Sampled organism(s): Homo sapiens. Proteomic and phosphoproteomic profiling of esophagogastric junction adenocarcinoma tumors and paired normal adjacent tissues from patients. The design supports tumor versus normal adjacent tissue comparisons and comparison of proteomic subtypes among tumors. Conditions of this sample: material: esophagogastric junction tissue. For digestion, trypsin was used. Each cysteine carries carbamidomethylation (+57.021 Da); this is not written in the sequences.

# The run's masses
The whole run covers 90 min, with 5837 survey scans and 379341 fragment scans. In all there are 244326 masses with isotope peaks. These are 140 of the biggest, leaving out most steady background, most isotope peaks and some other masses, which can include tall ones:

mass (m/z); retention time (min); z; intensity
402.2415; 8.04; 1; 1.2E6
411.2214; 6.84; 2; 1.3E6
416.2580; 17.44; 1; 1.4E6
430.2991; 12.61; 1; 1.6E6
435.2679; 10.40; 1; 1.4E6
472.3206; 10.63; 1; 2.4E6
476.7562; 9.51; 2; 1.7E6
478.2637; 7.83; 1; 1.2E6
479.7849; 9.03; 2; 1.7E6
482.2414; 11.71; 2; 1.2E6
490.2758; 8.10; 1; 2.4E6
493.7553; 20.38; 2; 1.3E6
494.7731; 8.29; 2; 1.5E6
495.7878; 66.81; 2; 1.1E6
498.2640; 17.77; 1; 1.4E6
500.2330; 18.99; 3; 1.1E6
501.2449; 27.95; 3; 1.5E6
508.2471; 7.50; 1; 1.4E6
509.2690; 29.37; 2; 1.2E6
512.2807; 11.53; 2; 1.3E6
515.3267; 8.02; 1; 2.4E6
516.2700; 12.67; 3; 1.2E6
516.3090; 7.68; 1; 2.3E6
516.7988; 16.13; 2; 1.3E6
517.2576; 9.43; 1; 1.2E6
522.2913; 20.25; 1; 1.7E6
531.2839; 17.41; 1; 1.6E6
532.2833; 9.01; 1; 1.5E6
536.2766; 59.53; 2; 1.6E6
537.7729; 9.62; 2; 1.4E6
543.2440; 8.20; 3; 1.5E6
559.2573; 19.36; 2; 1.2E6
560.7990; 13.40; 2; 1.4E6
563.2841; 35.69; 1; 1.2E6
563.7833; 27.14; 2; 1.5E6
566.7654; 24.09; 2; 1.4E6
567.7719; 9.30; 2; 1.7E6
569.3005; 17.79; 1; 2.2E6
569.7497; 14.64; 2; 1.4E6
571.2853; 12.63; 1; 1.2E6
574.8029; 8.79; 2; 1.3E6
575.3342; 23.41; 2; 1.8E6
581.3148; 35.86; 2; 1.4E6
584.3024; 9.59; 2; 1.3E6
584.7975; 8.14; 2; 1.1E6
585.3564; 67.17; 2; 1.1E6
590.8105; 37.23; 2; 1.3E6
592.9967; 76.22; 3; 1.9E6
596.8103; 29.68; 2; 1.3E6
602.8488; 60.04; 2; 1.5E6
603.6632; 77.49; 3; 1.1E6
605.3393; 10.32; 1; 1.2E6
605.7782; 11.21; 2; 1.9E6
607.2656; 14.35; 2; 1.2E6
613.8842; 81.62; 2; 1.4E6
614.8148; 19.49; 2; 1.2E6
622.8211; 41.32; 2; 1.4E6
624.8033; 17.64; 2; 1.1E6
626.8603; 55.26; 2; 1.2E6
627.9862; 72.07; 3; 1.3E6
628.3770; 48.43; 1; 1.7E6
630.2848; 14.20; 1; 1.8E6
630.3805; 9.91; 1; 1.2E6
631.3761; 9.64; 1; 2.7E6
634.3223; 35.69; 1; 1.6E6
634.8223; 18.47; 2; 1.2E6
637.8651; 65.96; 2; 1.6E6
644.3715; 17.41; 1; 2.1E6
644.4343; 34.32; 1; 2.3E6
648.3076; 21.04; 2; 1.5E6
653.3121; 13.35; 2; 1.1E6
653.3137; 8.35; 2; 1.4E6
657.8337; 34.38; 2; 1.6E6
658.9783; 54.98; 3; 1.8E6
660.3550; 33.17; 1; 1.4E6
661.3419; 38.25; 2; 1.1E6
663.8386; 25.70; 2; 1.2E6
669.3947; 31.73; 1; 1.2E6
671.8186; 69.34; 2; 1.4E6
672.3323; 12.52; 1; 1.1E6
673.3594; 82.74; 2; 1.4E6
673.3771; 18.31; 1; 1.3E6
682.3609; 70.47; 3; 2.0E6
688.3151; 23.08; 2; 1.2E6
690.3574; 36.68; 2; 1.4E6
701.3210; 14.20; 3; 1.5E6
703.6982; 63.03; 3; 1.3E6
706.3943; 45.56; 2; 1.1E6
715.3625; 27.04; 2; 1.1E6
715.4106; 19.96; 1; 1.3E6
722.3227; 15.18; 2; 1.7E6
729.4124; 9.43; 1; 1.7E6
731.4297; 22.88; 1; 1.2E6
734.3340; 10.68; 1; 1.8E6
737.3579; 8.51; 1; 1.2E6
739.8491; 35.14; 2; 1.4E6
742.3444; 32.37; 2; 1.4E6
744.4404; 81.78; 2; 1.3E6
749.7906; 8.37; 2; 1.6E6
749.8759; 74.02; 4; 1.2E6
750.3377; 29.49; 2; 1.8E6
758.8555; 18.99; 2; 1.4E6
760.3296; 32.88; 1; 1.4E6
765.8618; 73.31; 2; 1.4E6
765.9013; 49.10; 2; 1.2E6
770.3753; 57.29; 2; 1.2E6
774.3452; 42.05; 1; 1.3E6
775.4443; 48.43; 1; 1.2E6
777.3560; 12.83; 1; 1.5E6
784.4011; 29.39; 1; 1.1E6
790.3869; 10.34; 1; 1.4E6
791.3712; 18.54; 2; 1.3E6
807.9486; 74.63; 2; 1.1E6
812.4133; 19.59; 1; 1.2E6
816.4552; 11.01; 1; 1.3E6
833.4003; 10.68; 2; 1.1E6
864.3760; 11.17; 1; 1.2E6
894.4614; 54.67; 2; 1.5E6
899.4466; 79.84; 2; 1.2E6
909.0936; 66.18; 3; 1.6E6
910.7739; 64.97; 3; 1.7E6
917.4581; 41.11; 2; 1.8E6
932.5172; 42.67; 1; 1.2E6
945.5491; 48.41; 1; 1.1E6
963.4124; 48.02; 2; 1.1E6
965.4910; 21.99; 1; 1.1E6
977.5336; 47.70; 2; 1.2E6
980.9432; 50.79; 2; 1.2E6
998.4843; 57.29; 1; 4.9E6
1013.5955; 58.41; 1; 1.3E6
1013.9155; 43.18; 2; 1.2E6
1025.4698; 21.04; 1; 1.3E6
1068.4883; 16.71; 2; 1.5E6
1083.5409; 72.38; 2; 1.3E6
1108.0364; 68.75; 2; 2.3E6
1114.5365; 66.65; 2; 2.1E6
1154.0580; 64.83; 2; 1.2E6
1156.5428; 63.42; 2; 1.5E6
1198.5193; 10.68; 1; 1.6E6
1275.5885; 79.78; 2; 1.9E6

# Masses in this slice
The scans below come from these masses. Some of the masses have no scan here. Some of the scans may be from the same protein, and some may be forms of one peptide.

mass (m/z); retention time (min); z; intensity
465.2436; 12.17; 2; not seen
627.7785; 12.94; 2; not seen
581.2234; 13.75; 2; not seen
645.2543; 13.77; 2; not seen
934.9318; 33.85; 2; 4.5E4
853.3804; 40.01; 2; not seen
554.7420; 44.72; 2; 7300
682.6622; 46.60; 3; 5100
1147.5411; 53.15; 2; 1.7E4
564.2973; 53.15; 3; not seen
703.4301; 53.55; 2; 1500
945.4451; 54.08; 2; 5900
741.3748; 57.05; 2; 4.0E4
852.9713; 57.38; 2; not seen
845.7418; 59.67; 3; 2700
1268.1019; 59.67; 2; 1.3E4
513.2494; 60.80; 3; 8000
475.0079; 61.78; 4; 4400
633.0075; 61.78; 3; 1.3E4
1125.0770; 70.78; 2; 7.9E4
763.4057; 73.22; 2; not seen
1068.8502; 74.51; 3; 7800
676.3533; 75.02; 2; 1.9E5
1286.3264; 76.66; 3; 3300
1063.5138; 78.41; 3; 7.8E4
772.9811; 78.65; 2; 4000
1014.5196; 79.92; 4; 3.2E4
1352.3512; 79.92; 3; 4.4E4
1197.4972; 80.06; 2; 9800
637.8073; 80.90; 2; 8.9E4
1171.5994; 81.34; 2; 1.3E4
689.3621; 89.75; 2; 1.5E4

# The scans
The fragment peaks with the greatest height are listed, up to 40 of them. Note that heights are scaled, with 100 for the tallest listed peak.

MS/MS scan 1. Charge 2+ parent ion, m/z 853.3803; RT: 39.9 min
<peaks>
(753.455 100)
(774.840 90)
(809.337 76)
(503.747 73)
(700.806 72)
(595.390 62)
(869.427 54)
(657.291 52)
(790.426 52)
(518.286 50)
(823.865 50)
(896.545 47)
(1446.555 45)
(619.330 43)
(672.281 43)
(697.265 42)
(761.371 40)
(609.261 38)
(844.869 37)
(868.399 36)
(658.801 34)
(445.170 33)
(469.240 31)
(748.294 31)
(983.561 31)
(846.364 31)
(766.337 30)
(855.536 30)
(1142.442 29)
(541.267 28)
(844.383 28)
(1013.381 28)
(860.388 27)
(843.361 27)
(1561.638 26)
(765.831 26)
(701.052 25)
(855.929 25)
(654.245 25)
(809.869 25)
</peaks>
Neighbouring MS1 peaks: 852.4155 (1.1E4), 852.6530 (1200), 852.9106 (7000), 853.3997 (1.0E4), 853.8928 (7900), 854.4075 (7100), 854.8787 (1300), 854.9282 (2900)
First choice: SAFSCFHYSTEEIK - high
Fragment matches: {"y4": 518.286, "y5": 619.330, "y7": 869.427, "y8(2+)": 503.747, "y10(2+)": 657.291, "y11(2+)": 700.806, "y13(2+)": 809.869, "b12": 1446.555, "y12-NH3(2+)": 765.831, "p-H2O(2+)": 844.383, "p-NH3(2+)": 844.869, "y12-NH3(2+) isotope": 766.337}

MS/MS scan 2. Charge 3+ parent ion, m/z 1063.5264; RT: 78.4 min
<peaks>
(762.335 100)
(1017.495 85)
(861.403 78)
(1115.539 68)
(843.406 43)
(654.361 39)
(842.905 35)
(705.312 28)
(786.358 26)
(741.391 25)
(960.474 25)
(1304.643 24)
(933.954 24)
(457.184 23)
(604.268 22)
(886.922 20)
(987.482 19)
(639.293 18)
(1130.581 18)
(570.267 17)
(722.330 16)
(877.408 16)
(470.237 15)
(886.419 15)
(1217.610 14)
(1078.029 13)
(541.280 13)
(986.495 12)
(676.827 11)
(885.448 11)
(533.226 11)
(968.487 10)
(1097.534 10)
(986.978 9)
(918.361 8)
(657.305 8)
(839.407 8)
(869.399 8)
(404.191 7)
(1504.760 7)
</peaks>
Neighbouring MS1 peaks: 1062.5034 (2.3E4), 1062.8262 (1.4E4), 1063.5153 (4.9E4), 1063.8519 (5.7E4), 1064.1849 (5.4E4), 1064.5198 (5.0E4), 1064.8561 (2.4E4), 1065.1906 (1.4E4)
First choice: PGLAMALSGSTEPCAQLSISSIGVVGTAEDNR - high
Fragment matches: {"y3": 404.191, "y4": 533.226, "y5": 604.268, "y6": 705.312, "y7": 762.335, "y8": 861.403, "y9": 960.474, "y10": 1017.495, "y11": 1130.581, "y12": 1217.610, "y13": 1304.643, "y15": 1504.760, "b5": 470.237, "b6": 541.280, "b7": 654.361, "b8": 741.391, "b10": 885.448, "b11": 986.495, "b12": 1115.539, "b11-H2O": 968.487, "b12-H2O": 1097.534, "internal-PCAQ": 457.184, "internal-PCAQL": 570.267, "internal-PCAQLS": 657.305}

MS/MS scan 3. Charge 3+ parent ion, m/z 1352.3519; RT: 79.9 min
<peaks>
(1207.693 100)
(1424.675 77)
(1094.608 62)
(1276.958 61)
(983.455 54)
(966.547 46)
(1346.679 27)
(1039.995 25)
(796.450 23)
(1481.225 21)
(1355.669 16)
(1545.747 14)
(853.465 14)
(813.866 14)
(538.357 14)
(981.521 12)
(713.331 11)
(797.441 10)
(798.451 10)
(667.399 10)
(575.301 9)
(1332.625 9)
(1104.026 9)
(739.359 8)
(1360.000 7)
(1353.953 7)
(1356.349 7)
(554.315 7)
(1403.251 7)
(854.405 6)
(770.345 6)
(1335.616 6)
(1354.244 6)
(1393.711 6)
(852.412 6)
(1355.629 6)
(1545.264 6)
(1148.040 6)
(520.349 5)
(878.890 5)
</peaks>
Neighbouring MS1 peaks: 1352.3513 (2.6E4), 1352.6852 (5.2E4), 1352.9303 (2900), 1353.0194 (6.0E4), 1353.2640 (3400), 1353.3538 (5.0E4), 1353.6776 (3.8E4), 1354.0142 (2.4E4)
First choice: IIPTLEEGLQLPSPTATSQLPLESDAVECLNYQHYK - fairly high
Fragment matches: {"y4": 575.301, "y6": 852.412, "y11": 1424.675, "y12(2+)": 770.345, "y13(2+)": 813.866, "y16(2+)": 983.455, "y17(2+)": 1039.995, "y18(2+)": 1104.026, "y23(2+)": 1332.625, "y26(2+)": 1481.225, "y27(2+)": 1545.264, "y34(3+)": 1276.958, "b5": 538.357, "b6": 667.399, "b7": 796.450, "b8": 853.465, "b9": 966.547, "b10": 1094.608, "b11": 1207.693, "y10-H2O": 1335.616, "b5-H2O": 520.349, "p-NH3(3+)": 1346.679}

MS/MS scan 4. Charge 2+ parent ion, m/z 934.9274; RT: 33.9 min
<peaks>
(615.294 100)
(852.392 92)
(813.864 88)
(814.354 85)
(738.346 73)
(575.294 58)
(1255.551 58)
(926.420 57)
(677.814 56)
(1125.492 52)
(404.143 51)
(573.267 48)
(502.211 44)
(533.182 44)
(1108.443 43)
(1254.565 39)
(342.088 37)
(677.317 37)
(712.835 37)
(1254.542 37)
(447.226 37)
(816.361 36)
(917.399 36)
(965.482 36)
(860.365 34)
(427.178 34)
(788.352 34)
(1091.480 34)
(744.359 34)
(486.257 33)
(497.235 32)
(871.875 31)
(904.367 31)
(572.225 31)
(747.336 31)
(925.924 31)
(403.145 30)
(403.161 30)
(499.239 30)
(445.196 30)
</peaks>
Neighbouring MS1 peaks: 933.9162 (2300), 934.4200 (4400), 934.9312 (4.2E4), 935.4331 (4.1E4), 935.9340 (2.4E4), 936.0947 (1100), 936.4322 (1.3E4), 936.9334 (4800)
Compared with scan 3, the neutral mass is about 2186.19 Da lighter. Recurring here: that scan's y4, y6 and y13(2+).
First choice: LESDAVECLNYQHYK - high
Fragment matches: {"y4": 575.294, "y5": 738.346, "y6": 852.392, "y7": 965.482, "y9": 1254.565, "y10(2+)": 677.317, "y11(2+)": 712.835, "y13(2+)": 813.864, "b4": 445.196, "b6": 615.294, "b8": 904.367, "b4-H2O": 427.178, "p-H2O(2+)": 925.924, "p-NH3(2+)": 926.420, "internal-ESDA": 403.145, "y10(2+) isotope": 677.814}

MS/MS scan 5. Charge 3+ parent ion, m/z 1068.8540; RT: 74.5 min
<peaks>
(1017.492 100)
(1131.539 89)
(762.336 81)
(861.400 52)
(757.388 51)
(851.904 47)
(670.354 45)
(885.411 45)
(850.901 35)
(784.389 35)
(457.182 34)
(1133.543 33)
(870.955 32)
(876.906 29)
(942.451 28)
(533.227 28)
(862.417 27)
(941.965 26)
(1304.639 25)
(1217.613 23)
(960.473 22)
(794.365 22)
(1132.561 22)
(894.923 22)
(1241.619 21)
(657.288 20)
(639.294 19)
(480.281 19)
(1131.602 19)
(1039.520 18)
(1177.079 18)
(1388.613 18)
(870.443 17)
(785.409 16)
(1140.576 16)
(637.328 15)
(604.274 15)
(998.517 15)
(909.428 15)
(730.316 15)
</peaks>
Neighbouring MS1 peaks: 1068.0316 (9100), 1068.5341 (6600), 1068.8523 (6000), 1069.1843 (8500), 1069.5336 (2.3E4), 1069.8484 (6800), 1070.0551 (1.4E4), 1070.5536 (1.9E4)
First choice: P[+15.9949]GLAMALSGSTEPCAQLSISSIGVVGTAEDNR - low; PGLAM[+15.9949]ALSGSTEPCAQLSISSIGVVGTAEDNR - low
Fragment matches (top candidate): {"y4": 533.227, "y5": 604.274, "y7": 762.336, "y8": 861.400, "y9": 960.473, "y10": 1017.492, "y12": 1217.613, "y13": 1304.639, "b7": 670.354, "b8": 757.388, "b12": 1131.539, "b14": 1388.613, "y9-H2O": 942.451, "internal-PCAQ": 457.182}

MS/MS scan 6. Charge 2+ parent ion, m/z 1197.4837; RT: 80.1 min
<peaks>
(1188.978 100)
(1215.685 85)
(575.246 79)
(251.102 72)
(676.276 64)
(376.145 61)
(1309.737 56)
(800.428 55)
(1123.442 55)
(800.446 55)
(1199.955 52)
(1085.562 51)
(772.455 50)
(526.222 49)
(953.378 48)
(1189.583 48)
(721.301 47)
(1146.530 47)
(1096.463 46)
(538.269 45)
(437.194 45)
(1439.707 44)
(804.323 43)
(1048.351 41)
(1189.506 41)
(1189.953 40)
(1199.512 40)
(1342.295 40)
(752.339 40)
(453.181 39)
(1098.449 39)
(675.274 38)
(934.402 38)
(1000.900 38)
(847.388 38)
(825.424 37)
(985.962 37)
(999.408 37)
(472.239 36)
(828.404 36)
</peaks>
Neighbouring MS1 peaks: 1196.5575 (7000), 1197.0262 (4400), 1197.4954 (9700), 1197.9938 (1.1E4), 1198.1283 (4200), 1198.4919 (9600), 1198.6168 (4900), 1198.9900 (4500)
First choice: AQPYDPNFYDETYDYGGFTM - medium
Fragment matches: {"y2": 251.102, "y6": 675.274, "y8": 953.378, "b5": 575.246, "b9": 1096.463, "y4-H2O": 437.194, "p-NH3(2+)": 1188.978, "internal-PYD": 376.145}

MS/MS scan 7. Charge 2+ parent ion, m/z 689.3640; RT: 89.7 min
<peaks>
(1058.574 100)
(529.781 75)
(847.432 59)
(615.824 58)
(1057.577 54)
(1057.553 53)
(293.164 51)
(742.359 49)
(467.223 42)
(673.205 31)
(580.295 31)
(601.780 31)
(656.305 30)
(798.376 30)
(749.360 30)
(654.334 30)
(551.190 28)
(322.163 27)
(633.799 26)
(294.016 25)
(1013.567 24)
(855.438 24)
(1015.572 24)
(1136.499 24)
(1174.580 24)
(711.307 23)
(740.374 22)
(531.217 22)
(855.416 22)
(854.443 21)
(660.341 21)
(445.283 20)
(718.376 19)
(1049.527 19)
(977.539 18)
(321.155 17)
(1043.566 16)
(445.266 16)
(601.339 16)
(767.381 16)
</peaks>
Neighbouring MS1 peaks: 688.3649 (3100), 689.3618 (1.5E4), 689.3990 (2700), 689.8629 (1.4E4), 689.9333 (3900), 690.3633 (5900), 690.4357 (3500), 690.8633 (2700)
First choice: [+26.0157]-FFPLESWQIGK - low
Fragment matches: {"y4": 445.283, "y6": 718.376, "y7": 847.432, "y9": 1057.577, "b2": 321.155, "b5": 660.341, "b9": 1174.580, "a2": 293.164, "internal-ESWQ": 531.217}

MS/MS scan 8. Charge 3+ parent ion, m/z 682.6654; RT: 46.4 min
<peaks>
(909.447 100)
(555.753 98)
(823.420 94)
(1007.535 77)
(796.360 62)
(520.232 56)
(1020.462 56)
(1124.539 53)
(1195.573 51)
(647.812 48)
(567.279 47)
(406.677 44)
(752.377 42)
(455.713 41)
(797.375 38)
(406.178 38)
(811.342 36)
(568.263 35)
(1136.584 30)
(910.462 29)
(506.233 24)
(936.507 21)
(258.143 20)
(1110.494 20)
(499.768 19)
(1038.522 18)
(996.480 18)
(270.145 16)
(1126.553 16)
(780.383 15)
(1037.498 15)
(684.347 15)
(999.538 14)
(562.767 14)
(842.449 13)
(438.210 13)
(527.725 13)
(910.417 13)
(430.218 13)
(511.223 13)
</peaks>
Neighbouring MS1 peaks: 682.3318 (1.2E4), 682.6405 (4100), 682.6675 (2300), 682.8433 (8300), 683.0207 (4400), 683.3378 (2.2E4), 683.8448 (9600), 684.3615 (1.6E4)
First choice: RLCHEDVEALAAIYEEK - high
Fragment matches: {"y4": 568.263, "y6": 752.377, "y7": 823.420, "y8": 936.507, "y9": 1007.535, "y10": 1136.584, "b3": 430.218, "b4": 567.279, "b6": 811.342, "b6(2+)": 406.178, "b7": 910.417, "b7(2+)": 455.713, "b8(2+)": 520.232, "b9": 1110.494, "b9(2+)": 555.753, "b11(2+)": 647.812, "y2-H2O": 258.143, "b8-H2O(2+)": 511.223}

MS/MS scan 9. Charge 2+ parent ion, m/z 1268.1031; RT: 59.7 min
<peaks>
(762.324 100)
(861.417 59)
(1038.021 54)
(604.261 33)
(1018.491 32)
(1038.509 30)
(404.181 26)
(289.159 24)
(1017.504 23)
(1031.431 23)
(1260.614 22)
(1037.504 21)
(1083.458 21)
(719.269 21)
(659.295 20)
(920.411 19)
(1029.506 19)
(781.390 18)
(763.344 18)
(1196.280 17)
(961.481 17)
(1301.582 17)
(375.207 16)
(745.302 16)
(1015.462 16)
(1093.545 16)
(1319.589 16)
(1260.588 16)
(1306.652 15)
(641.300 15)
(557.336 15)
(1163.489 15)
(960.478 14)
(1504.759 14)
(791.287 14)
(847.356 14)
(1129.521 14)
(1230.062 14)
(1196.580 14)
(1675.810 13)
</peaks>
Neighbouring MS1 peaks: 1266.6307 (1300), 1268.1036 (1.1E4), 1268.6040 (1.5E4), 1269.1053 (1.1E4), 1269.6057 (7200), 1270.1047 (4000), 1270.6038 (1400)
Against scan 2, the neutral mass is about 653.37 Da lighter. The peaks in common include scan 2's y3, y5, y7, y8, y9, y10 and y15.
First choice: SGSTEPCAQLSISSIGVVGTAEDNR - fairly high
Fragment matches: {"y2": 289.159, "y3": 404.181, "y5": 604.261, "y7": 762.324, "y8": 861.417, "y9": 960.478, "y10": 1017.504, "y15": 1504.759, "y20(2+)": 1037.504, "b7": 719.269, "b10": 1031.431, "y7-NH3": 745.302, "y21-NH3(2+)": 1093.545, "b13-NH3": 1301.582, "y9 isotope": 961.481}

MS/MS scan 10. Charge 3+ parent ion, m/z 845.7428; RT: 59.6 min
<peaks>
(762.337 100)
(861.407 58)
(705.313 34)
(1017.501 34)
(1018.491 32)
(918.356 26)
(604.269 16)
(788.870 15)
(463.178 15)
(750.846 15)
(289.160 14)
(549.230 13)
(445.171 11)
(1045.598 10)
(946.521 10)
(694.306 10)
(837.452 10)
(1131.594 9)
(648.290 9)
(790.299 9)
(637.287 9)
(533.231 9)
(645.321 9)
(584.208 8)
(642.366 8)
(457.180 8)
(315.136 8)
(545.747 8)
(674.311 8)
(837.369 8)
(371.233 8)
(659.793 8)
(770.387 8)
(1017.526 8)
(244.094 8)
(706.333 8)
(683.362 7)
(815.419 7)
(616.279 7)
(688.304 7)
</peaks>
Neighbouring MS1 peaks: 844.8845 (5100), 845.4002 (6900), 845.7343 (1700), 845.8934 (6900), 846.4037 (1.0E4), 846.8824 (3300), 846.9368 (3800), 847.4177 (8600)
The same neutral mass as scan 9, in a different charge state and at about the same time. Recurring here: that scan's y2, y5, y7, y8 and y10.
First choice: SGSTEPCAQLSISSIGVVGTAEDNR - fairly high
Fragment matches: {"y2": 289.160, "y4": 533.231, "y5": 604.269, "y6": 705.313, "y7": 762.337, "y8": 861.407, "y10": 1017.501, "b8": 790.299, "b9": 918.356}

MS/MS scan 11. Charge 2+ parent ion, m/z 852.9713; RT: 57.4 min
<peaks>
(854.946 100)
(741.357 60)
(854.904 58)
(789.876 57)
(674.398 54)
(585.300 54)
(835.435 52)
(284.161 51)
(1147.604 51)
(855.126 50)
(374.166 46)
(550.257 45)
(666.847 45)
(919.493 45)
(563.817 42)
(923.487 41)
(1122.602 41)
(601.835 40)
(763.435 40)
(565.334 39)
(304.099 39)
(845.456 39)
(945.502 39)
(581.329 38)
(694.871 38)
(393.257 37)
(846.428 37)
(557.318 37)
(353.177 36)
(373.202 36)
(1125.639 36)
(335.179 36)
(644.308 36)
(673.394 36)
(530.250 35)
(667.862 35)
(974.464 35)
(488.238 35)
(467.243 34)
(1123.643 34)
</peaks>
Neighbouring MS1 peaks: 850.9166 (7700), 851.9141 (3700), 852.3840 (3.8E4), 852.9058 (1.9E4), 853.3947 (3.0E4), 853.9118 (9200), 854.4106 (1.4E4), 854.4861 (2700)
First choice: LGLHYVVYSGLENIK - fairly high
Fragment matches: {"y6": 673.394, "y8": 923.487, "b8": 945.502, "b11(2+)": 601.835}

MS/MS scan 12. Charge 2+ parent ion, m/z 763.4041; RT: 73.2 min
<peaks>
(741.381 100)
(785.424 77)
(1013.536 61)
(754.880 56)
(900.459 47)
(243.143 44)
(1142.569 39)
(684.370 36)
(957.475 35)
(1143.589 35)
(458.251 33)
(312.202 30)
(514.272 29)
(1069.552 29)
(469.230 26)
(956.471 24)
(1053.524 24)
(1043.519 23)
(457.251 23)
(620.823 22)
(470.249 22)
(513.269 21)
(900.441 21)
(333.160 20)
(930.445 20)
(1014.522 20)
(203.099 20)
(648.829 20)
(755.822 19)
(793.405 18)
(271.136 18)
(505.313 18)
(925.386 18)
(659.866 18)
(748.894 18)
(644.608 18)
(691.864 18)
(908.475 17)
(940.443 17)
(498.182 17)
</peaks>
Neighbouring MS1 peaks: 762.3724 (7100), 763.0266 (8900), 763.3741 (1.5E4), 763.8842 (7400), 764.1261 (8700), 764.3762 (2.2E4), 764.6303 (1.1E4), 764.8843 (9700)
First choice: [+26.0157]-PFLELDTNLPANR - fairly high
Fragment matches: {"y4": 457.251, "y6": 684.370, "y7": 785.424, "y8": 900.459, "y9": 1013.536, "y10": 1142.569, "b4": 513.269, "b6": 741.381, "b8": 956.471, "b9": 1069.552}

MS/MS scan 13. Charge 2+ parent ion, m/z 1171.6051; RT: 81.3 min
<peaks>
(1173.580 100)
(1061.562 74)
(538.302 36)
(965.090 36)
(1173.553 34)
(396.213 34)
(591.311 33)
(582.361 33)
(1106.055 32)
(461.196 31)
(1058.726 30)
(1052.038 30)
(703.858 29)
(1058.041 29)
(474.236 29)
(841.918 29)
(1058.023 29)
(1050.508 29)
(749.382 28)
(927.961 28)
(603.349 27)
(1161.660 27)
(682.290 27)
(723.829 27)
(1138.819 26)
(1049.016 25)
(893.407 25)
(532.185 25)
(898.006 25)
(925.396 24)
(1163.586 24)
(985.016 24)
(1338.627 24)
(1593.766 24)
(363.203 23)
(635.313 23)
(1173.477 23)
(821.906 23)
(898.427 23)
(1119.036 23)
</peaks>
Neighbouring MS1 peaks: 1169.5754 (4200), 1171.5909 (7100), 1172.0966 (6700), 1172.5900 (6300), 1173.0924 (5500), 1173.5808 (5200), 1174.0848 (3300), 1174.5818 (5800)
First choice: TPHLDALAAGGVLLDNYYTQPL - low; VYSTSVTGSREIKSQQSEVTR - very low
Fragment matches (top candidate): {"y7": 898.427, "b6": 635.313, "b21(2+)": 1106.055, "b20-NH3(2+)": 1049.016}

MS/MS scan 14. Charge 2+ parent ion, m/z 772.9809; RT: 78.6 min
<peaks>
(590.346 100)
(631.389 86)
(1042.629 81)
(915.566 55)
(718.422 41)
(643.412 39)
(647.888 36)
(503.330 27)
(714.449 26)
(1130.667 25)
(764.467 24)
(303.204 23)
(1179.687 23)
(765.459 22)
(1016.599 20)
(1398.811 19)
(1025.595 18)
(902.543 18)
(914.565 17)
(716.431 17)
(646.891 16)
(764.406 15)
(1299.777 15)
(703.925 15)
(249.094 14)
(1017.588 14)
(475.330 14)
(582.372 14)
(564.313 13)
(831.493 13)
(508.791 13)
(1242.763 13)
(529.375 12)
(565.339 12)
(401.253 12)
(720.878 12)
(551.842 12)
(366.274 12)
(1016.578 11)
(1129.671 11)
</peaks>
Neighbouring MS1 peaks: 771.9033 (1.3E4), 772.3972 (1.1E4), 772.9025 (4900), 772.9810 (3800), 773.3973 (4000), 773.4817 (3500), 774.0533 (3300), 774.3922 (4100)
First choice: [+26.0157]-LLIHQSLAGGIIGVK - low
Fragment matches: {"y3": 303.204, "y5": 529.375, "y7": 643.412, "y8": 714.449, "y10": 914.565, "y11": 1042.629, "y12": 1179.687, "y12(2+)": 590.346, "y13(2+)": 646.891, "b3": 366.274, "b4": 503.330, "b5": 631.389, "b6": 718.422, "b7": 831.493, "b8": 902.543, "b10": 1016.599, "b10(2+)": 508.791, "b11": 1129.671, "b11(2+)": 565.339, "b12": 1242.763, "b13": 1299.777, "y11-NH3": 1025.595, "p-NH3(2+)": 764.467}

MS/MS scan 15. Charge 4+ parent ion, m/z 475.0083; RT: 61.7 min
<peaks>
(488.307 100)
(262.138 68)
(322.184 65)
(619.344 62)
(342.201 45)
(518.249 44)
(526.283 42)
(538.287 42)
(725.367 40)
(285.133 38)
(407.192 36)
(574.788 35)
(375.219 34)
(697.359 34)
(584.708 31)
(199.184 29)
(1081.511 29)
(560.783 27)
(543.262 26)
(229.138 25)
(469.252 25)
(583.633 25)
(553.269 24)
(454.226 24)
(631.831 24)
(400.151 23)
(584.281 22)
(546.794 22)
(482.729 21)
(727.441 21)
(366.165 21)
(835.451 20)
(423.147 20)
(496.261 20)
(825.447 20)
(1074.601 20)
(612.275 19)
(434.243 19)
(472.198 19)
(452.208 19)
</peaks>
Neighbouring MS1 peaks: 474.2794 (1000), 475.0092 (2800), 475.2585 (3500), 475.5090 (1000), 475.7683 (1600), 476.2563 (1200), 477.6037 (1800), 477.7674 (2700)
First choice: IAHFDLKPENIMLLDK - high
Fragment matches: {"y2": 262.138, "y3": 375.219, "y4": 488.307, "y5": 619.344, "b3": 322.184, "b4": 469.252, "b5": 584.281, "b6": 697.359, "b7": 825.447, "b9(2+)": 526.283, "b10-NH3(2+)": 574.788, "internal-LLD": 342.201, "internal-PENI": 454.226}

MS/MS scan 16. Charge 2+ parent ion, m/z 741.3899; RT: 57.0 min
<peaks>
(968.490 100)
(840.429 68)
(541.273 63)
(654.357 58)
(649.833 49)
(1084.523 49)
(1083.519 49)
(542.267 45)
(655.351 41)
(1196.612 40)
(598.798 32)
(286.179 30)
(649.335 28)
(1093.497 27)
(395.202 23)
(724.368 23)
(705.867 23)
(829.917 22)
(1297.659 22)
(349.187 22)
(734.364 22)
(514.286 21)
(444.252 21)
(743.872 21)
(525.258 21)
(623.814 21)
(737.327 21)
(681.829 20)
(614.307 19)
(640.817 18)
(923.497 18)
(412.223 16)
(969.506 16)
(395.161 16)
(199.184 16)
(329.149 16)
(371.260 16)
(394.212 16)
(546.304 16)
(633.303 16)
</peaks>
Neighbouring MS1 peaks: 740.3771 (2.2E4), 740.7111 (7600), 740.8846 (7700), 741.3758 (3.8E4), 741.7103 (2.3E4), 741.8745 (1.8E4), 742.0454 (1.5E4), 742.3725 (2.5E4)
First choice: ALTLDQWLEQHK - high
Fragment matches: {"y3": 412.223, "y4": 541.273, "y5": 654.357, "y6": 840.429, "y7": 968.490, "y8": 1083.519, "y8(2+)": 542.267, "y9": 1196.612, "y9(2+)": 598.798, "y10": 1297.659, "y10(2+)": 649.335, "y11(2+)": 705.867, "b3": 286.179, "b5": 514.286, "y3-NH3": 395.202, "y10-NH3(2+)": 640.817, "b8-H2O": 923.497, "y8 isotope": 1084.523}

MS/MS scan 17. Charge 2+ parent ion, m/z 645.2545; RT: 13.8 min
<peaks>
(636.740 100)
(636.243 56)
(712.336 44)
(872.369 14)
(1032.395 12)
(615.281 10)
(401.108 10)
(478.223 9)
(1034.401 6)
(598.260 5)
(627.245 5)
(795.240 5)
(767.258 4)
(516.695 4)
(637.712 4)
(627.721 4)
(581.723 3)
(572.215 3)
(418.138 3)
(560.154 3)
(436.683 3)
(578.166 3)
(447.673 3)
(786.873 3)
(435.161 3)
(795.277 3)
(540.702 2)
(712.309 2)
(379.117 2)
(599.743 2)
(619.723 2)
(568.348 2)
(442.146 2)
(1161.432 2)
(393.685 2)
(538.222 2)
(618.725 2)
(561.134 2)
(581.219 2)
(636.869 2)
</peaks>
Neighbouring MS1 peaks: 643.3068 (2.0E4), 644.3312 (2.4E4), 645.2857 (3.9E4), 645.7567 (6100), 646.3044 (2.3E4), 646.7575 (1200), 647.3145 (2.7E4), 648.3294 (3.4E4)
First choice: QECCPHSTDR - high
Fragment matches: {"y4": 478.223, "y5": 615.281, "y6": 712.336, "y7": 872.369, "y7(2+)": 436.683, "y8": 1032.395, "y8(2+)": 516.695, "y9": 1161.432, "y9(2+)": 581.219, "b3": 418.138, "b4": 578.166, "y5-NH3": 598.260, "y9-H2O(2+)": 572.215, "b3-NH3": 401.108, "b4-H2O": 560.154, "b4-NH3": 561.134, "b6-NH3": 795.240, "p-H2O(2+)": 636.243, "p-NH3(2+)": 636.740, "internal-PHSTD": 538.222}

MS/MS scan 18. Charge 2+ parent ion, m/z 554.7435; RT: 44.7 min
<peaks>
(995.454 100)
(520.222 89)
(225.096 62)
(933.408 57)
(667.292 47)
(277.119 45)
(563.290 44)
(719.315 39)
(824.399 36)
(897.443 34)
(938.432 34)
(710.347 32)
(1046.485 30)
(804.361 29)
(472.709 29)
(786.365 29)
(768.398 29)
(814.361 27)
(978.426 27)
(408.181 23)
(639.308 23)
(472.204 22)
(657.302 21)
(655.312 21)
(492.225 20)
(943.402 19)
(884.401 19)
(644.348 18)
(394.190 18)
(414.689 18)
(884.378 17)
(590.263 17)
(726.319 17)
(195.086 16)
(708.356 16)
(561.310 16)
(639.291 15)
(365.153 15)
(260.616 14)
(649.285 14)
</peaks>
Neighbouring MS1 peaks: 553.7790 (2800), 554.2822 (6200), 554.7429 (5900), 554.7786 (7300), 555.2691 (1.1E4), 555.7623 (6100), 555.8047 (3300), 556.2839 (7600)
First choice: SHSAHFFEF - high
Fragment matches: {"y5": 726.319, "y7": 884.401, "b2": 225.096, "b5": 520.222, "b5(2+)": 260.616, "b6": 667.292, "b7": 814.361, "b8": 943.402, "b8(2+)": 472.204, "y2-H2O": 277.119, "b4-H2O": 365.153, "b6-H2O": 649.285, "a7": 786.365}

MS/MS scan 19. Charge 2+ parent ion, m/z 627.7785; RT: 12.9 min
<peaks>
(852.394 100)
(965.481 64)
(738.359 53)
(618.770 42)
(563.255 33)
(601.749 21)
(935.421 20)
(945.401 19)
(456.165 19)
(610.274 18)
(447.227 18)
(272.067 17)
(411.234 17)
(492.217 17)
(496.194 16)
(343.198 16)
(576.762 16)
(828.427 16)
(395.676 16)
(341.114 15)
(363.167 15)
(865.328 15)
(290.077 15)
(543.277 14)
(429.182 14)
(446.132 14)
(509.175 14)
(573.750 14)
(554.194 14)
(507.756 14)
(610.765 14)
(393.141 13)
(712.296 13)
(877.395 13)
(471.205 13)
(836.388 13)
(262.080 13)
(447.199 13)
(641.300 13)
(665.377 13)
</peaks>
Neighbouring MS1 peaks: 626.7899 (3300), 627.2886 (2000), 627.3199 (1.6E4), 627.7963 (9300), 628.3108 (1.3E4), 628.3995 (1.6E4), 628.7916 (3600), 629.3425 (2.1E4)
Relative to scan 4, this peptide measures about 614.30 Da lighter. Shared peaks include scan 4's y5, y6 and y7. Shifted by that mass: that scan's b8 to 290.077 (b2 here).
First choice: ECLNYQHYK - high
Fragment matches: {"y3": 447.227, "y5": 738.359, "y6": 852.394, "y7": 965.481, "y8(2+)": 563.255, "b2": 290.077, "b7": 945.401, "b2-H2O": 272.067, "a2": 262.080, "p-H2O(2+)": 618.770, "internal-YQH": 429.182}

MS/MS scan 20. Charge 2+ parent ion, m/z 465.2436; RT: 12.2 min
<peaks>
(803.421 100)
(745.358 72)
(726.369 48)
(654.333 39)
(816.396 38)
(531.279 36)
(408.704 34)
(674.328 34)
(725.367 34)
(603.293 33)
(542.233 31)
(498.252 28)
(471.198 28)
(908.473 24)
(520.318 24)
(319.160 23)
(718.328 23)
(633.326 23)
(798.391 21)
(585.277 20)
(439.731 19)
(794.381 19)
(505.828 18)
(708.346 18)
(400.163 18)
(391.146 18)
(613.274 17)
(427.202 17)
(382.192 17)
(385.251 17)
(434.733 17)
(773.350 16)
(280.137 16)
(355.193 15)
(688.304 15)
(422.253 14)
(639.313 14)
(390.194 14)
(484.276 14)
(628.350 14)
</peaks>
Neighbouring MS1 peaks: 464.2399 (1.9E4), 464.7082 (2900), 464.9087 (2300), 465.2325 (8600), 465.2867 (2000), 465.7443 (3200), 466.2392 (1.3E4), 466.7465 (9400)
First choice: LAAAHFDGK - high
Fragment matches: {"y3": 319.160, "y5": 603.293, "y6": 674.328, "y7": 745.358, "y8": 816.396, "y8(2+)": 408.704, "b7": 726.369, "y5-H2O": 585.277, "y8-H2O": 798.391, "b7-H2O": 708.346, "internal-HFD": 400.163, "internal-AHFD": 471.198}

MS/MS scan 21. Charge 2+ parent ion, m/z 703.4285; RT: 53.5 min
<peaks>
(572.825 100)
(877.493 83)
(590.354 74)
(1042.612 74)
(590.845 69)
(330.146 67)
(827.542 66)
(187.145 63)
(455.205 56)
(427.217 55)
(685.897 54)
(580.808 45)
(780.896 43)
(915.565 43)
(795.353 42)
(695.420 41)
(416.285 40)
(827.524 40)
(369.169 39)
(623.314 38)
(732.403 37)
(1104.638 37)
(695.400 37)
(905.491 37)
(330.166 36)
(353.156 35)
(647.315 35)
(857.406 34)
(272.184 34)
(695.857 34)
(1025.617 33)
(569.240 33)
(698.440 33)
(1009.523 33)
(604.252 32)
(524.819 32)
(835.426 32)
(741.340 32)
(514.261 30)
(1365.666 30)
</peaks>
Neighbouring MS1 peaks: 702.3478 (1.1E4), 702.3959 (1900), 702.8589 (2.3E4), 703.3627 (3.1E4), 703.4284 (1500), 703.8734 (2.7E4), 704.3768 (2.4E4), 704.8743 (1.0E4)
First choice: LIHQSLAGGIIGVK - low
Fragment matches: {"y4": 416.285, "y9": 827.542, "y11": 1042.612, "y12(2+)": 590.354, "b9": 877.493, "y11-NH3": 1025.617, "internal-HQS": 353.156}

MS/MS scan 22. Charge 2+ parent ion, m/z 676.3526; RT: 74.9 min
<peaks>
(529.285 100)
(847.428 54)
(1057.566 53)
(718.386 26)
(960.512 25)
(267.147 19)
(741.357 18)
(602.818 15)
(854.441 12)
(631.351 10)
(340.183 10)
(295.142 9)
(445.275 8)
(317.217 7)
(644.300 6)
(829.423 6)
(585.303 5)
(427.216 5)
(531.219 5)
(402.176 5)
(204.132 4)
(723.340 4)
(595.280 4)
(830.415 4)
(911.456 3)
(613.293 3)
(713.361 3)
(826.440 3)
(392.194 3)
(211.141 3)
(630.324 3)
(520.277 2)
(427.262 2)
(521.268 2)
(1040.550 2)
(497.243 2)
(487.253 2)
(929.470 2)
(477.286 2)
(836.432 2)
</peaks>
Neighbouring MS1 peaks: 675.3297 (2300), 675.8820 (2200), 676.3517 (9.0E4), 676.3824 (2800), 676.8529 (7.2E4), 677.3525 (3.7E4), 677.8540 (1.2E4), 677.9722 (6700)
First choice: FFPLESWQIGK - high
Fragment matches: {"y2": 204.132, "y3": 317.217, "y4": 445.275, "y5": 631.351, "y6": 718.386, "y7": 847.428, "y8": 960.512, "y9": 1057.566, "y9(2+)": 529.285, "y10(2+)": 602.818, "b2": 295.142, "b3": 392.194, "y4-H2O": 427.262, "y7-H2O": 829.423, "y9-H2O(2+)": 520.277, "a2": 267.147, "internal-PL": 211.141, "internal-PLE": 340.183, "internal-SWQ": 402.176, "internal-PLES": 427.216, "internal-FPLE": 487.253, "internal-ESWQ": 531.219, "internal-PLESW": 613.293, "internal-PLESWQ": 741.357}

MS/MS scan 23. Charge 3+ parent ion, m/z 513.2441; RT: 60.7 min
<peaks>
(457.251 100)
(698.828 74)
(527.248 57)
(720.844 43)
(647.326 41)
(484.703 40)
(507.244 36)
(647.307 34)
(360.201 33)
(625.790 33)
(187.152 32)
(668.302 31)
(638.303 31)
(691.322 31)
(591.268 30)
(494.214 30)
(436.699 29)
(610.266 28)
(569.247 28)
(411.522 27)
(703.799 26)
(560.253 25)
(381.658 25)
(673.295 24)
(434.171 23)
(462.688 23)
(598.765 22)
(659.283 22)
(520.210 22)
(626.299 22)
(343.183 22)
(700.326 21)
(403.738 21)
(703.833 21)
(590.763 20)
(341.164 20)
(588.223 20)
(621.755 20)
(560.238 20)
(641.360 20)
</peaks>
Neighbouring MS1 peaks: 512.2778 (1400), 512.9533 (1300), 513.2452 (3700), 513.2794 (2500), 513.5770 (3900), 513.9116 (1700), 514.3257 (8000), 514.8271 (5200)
First choice: PFLELDTNLPANR with a calcium ion in place of two protons (+37.947 Da) (unlocalised) - low
Fragment matches: {"y3": 360.201, "y4": 457.251, "y10(2+)": 590.763, "y11(2+)": 647.307, "y12(2+)": 720.844, "y11-H2O(2+)": 638.303, "p-H2O(3+)": 507.244}

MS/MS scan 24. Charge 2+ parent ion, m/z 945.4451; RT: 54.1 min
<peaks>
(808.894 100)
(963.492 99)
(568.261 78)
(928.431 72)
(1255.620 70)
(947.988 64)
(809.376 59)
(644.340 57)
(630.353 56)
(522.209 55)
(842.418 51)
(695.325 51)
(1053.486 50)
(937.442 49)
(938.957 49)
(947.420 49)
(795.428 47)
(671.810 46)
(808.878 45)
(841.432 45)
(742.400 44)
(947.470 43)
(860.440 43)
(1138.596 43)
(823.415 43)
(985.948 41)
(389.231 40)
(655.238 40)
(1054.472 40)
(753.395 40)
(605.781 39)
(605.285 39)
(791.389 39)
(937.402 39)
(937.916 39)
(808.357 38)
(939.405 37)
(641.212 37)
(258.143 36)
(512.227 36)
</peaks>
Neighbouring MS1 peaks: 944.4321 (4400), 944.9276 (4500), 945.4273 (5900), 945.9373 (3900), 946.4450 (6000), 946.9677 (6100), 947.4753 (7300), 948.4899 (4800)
Relative to scan 8, this peptide measures about 156.10 Da lighter. Recurring here: scan 8's y4 and y7. Shifted by that mass: that scan's b6 to 655.238 (b5 here).
First choice: LCHEDVEALAAIYEEK - fairly high
Fragment matches: {"y4": 568.261, "y7": 823.415, "y14(2+)": 808.894, "b5": 655.238, "b11(2+)": 605.285, "y2-H2O": 258.143, "b4-H2O": 522.209}

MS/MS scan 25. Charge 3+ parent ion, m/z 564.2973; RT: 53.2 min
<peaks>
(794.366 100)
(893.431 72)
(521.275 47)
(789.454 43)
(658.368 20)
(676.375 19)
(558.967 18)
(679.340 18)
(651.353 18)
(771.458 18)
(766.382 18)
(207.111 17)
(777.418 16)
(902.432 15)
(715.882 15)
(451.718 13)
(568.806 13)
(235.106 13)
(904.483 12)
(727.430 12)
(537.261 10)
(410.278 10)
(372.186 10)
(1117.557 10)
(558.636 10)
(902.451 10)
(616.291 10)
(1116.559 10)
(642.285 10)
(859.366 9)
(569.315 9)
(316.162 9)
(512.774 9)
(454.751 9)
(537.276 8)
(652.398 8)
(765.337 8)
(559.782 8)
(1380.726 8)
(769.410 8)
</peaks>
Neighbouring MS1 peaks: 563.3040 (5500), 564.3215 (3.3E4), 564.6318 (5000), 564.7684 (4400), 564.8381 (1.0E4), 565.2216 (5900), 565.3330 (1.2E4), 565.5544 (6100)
First choice: HPNIITLHDIFENK - high
Fragment matches: {"y4": 537.261, "y7": 902.432, "y7(2+)": 451.718, "y9": 1116.559, "y13(2+)": 777.418, "b6": 676.375, "b7": 789.454, "b9(2+)": 521.275, "b11(2+)": 651.353, "b12(2+)": 715.882, "y3-H2O": 372.186, "b6-H2O": 658.368, "b7-H2O": 771.458, "b8-H2O(2+)": 454.751, "b10-H2O(2+)": 568.806, "b10-NH3(2+)": 569.315, "internal-PNIITL": 652.398, "y9 isotope": 1117.557}

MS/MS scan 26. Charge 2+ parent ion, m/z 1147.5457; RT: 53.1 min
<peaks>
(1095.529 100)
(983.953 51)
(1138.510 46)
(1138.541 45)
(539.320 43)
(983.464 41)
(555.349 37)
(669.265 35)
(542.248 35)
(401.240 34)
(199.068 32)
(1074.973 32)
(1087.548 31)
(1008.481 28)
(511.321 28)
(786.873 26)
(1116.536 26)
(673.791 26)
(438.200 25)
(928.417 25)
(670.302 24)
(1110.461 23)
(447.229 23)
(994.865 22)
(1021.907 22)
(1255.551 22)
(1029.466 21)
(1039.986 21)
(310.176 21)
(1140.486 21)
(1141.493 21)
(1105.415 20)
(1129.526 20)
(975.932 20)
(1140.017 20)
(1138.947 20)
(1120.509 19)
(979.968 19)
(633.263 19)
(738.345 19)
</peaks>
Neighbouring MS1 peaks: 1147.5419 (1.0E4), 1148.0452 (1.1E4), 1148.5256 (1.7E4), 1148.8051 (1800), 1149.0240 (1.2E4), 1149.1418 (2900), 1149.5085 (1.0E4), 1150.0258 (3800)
First choice: SQLPLESDAVECLNYQHYK - low
Fragment matches: {"y2": 310.176, "y3": 447.229, "y5": 738.345, "y16(2+)": 983.464, "y17(2+)": 1039.986, "b5": 539.320, "y18-NH3(2+)": 1095.529, "b2-NH3": 199.068, "b17-H2O(2+)": 983.953, "a5": 511.321, "p-H2O(2+)": 1138.541}

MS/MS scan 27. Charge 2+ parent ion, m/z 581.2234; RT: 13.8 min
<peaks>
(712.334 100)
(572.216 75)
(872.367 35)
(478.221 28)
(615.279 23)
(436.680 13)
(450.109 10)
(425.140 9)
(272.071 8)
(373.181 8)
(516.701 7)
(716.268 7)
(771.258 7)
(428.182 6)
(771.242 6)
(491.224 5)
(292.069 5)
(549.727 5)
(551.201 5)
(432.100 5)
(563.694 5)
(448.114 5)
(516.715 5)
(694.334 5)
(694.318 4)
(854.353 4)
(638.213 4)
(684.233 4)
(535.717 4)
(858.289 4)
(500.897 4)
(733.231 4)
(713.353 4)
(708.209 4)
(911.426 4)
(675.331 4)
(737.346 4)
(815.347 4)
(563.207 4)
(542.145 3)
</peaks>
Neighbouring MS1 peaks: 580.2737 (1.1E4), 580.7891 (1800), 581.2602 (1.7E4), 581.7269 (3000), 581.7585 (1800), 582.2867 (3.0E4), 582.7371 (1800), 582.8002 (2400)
Relative to scan 17, this peptide measures about 128.06 Da lighter. The peaks in common include scan 17's y4, y5, y6, y7, y7(2+) and y8(2+). Shifted by that mass: scan 17's b4 to 450.109 (b3 here).
First choice: ECCPHSTDR - high
Fragment matches: {"y4": 478.221, "y5": 615.279, "y6": 712.334, "y7": 872.367, "y7(2+)": 436.680, "y8(2+)": 516.701, "b3": 450.109, "b5": 684.233, "b6": 771.258, "y3-H2O": 373.181, "y6-H2O": 694.334, "y7-H2O": 854.353, "y7-NH3(2+)": 428.182, "b2-H2O": 272.071, "b3-H2O": 432.100, "p-H2O(2+)": 572.216}

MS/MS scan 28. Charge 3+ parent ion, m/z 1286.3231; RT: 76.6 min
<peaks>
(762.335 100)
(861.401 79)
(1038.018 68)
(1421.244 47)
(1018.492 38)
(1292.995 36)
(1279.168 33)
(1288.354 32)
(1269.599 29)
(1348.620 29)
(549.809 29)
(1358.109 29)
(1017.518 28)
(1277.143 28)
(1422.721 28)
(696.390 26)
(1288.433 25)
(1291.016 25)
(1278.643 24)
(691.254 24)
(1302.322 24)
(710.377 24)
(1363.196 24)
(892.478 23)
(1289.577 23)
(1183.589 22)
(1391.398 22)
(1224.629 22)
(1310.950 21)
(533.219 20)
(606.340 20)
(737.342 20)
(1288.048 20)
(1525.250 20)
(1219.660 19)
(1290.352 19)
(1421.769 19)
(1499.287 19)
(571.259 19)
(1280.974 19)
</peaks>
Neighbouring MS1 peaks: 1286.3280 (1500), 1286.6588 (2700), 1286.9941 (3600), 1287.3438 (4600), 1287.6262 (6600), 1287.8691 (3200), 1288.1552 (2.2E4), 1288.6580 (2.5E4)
First choice: VNVTVRPGLAMALSGSTEPCAQLSISSIGVVGTAEDNR - low
Fragment matches: {"y7": 762.335, "y8": 861.401, "b18(2+)": 892.478, "b25(2+)": 1277.143, "b14-H2O(2+)": 696.390}

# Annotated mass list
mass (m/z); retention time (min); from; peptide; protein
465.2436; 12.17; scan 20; LAAAHFDGK; NMRAL1
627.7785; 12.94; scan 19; ECLNYQHYK; HNRNPK
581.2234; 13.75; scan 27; ECCPHSTDR; HNRNPK
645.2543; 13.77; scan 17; QECCPHSTDR; HNRNPK
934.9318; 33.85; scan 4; LESDAVECLNYQHYK; HNRNPK
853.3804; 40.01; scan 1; SAFSCFHYSTEEIK; CHCHD4
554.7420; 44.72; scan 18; SHSAHFFEF; DDT (or a close relative)
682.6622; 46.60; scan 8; RLCHEDVEALAAIYEEK; DAPK3
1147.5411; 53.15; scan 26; SQLPLESDAVECLNYQHYK (uncertain); HNRNPK, if the peptide is right
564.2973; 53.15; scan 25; HPNIITLHDIFENK; DAPK3
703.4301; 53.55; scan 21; LIHQSLAGGIIGVK (only a guess); HNRNPK, if the peptide is right
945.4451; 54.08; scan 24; LCHEDVEALAAIYEEK; DAPK3
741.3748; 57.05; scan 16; ALTLDQWLEQHK; NMRAL1
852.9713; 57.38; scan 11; LGLHYVVYSGLENIK; NMRAL1
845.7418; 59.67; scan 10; SGSTEPCAQLSISSIGVVGTAEDNR; DDT (or a close relative)
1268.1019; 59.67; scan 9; SGSTEPCAQLSISSIGVVGTAEDNR; DDT (or a close relative)
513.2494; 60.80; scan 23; PFLELDTNLPANR + a calcium ion in place of two protons (+37.947 Da) (site open) (only a guess); DDT (or a close relative), if the peptide is right
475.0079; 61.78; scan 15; IAHFDLKPENIMLLDK; DAPK3 (or a close relative)
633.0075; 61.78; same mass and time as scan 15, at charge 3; IAHFDLKPENIMLLDK; DAPK3 (or a close relative)
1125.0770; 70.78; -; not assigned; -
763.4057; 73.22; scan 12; [+26.0157]-PFLELDTNLPANR; DDT (or a close relative)
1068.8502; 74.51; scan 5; P[+15.9949]GLAMALSGSTEPCAQLSISSIGVVGTAEDNR (site uncertain); DDT (or a close relative)
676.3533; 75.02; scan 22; FFPLESWQIGK; DDT
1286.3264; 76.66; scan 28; VNVTVRPGLAMALSGSTEPCAQLSISSIGVVGTAEDNR (uncertain); DDT (or a close relative), if the peptide is right
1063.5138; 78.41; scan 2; PGLAMALSGSTEPCAQLSISSIGVVGTAEDNR; DDT (or a close relative)
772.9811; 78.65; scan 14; [+26.0157]-LLIHQSLAGGIIGVK (uncertain); HNRNPK, if the peptide is right
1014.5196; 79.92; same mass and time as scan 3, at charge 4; IIPTLEEGLQLPSPTATSQLPLESDAVECLNYQHYK; HNRNPK
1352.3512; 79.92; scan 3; IIPTLEEGLQLPSPTATSQLPLESDAVECLNYQHYK; HNRNPK
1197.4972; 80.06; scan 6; AQPYDPNFYDETYDYGGFTM (uncertain); HNRNPK, if the peptide is right
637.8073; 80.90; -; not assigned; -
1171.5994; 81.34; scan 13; TPHLDALAAGGVLLDNYYTQPL (uncertain); ARSB, if the peptide is right
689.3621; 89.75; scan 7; [+26.0157]-FFPLESWQIGK (uncertain); DDT, if the peptide is right

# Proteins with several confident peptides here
- Scans 2, 5, 9, 10, 12, 18 and 22: 5 peptides of D-dopachrome decarboxylase (DDT, P30046). These scans cover residues 2-14, 44-84 and 100-110 of its 118 residues. 4 of the peptides could also come from a close relative. Scans 7, 23 and 28 may belong here too.
- Scans 3, 4, 17, 19 and 27: 5 peptides of Heterogeneous nuclear ribonucleoprotein K (HNRNPK, P61978). These scans cover residues 104-139 and 182-191 of its 463 residues. Scans 6, 14, 21 and 26 may belong here too.
- Scans 8, 15, 24 and 25: 4 peptides of Death-associated protein kinase 3 (DAPK3, O43293). These scans cover residues 73-86, 135-150 and 347-363 of its 454 residues. 1 of the peptides could also come from a close relative.
- Scans 11, 16 and 20: 3 peptides of NmrA-like family domain-containing protein 1 (NMRAL1, Q9HBL8). These scans cover residues 104-118, 125-133 and 282-293 of its 299 residues.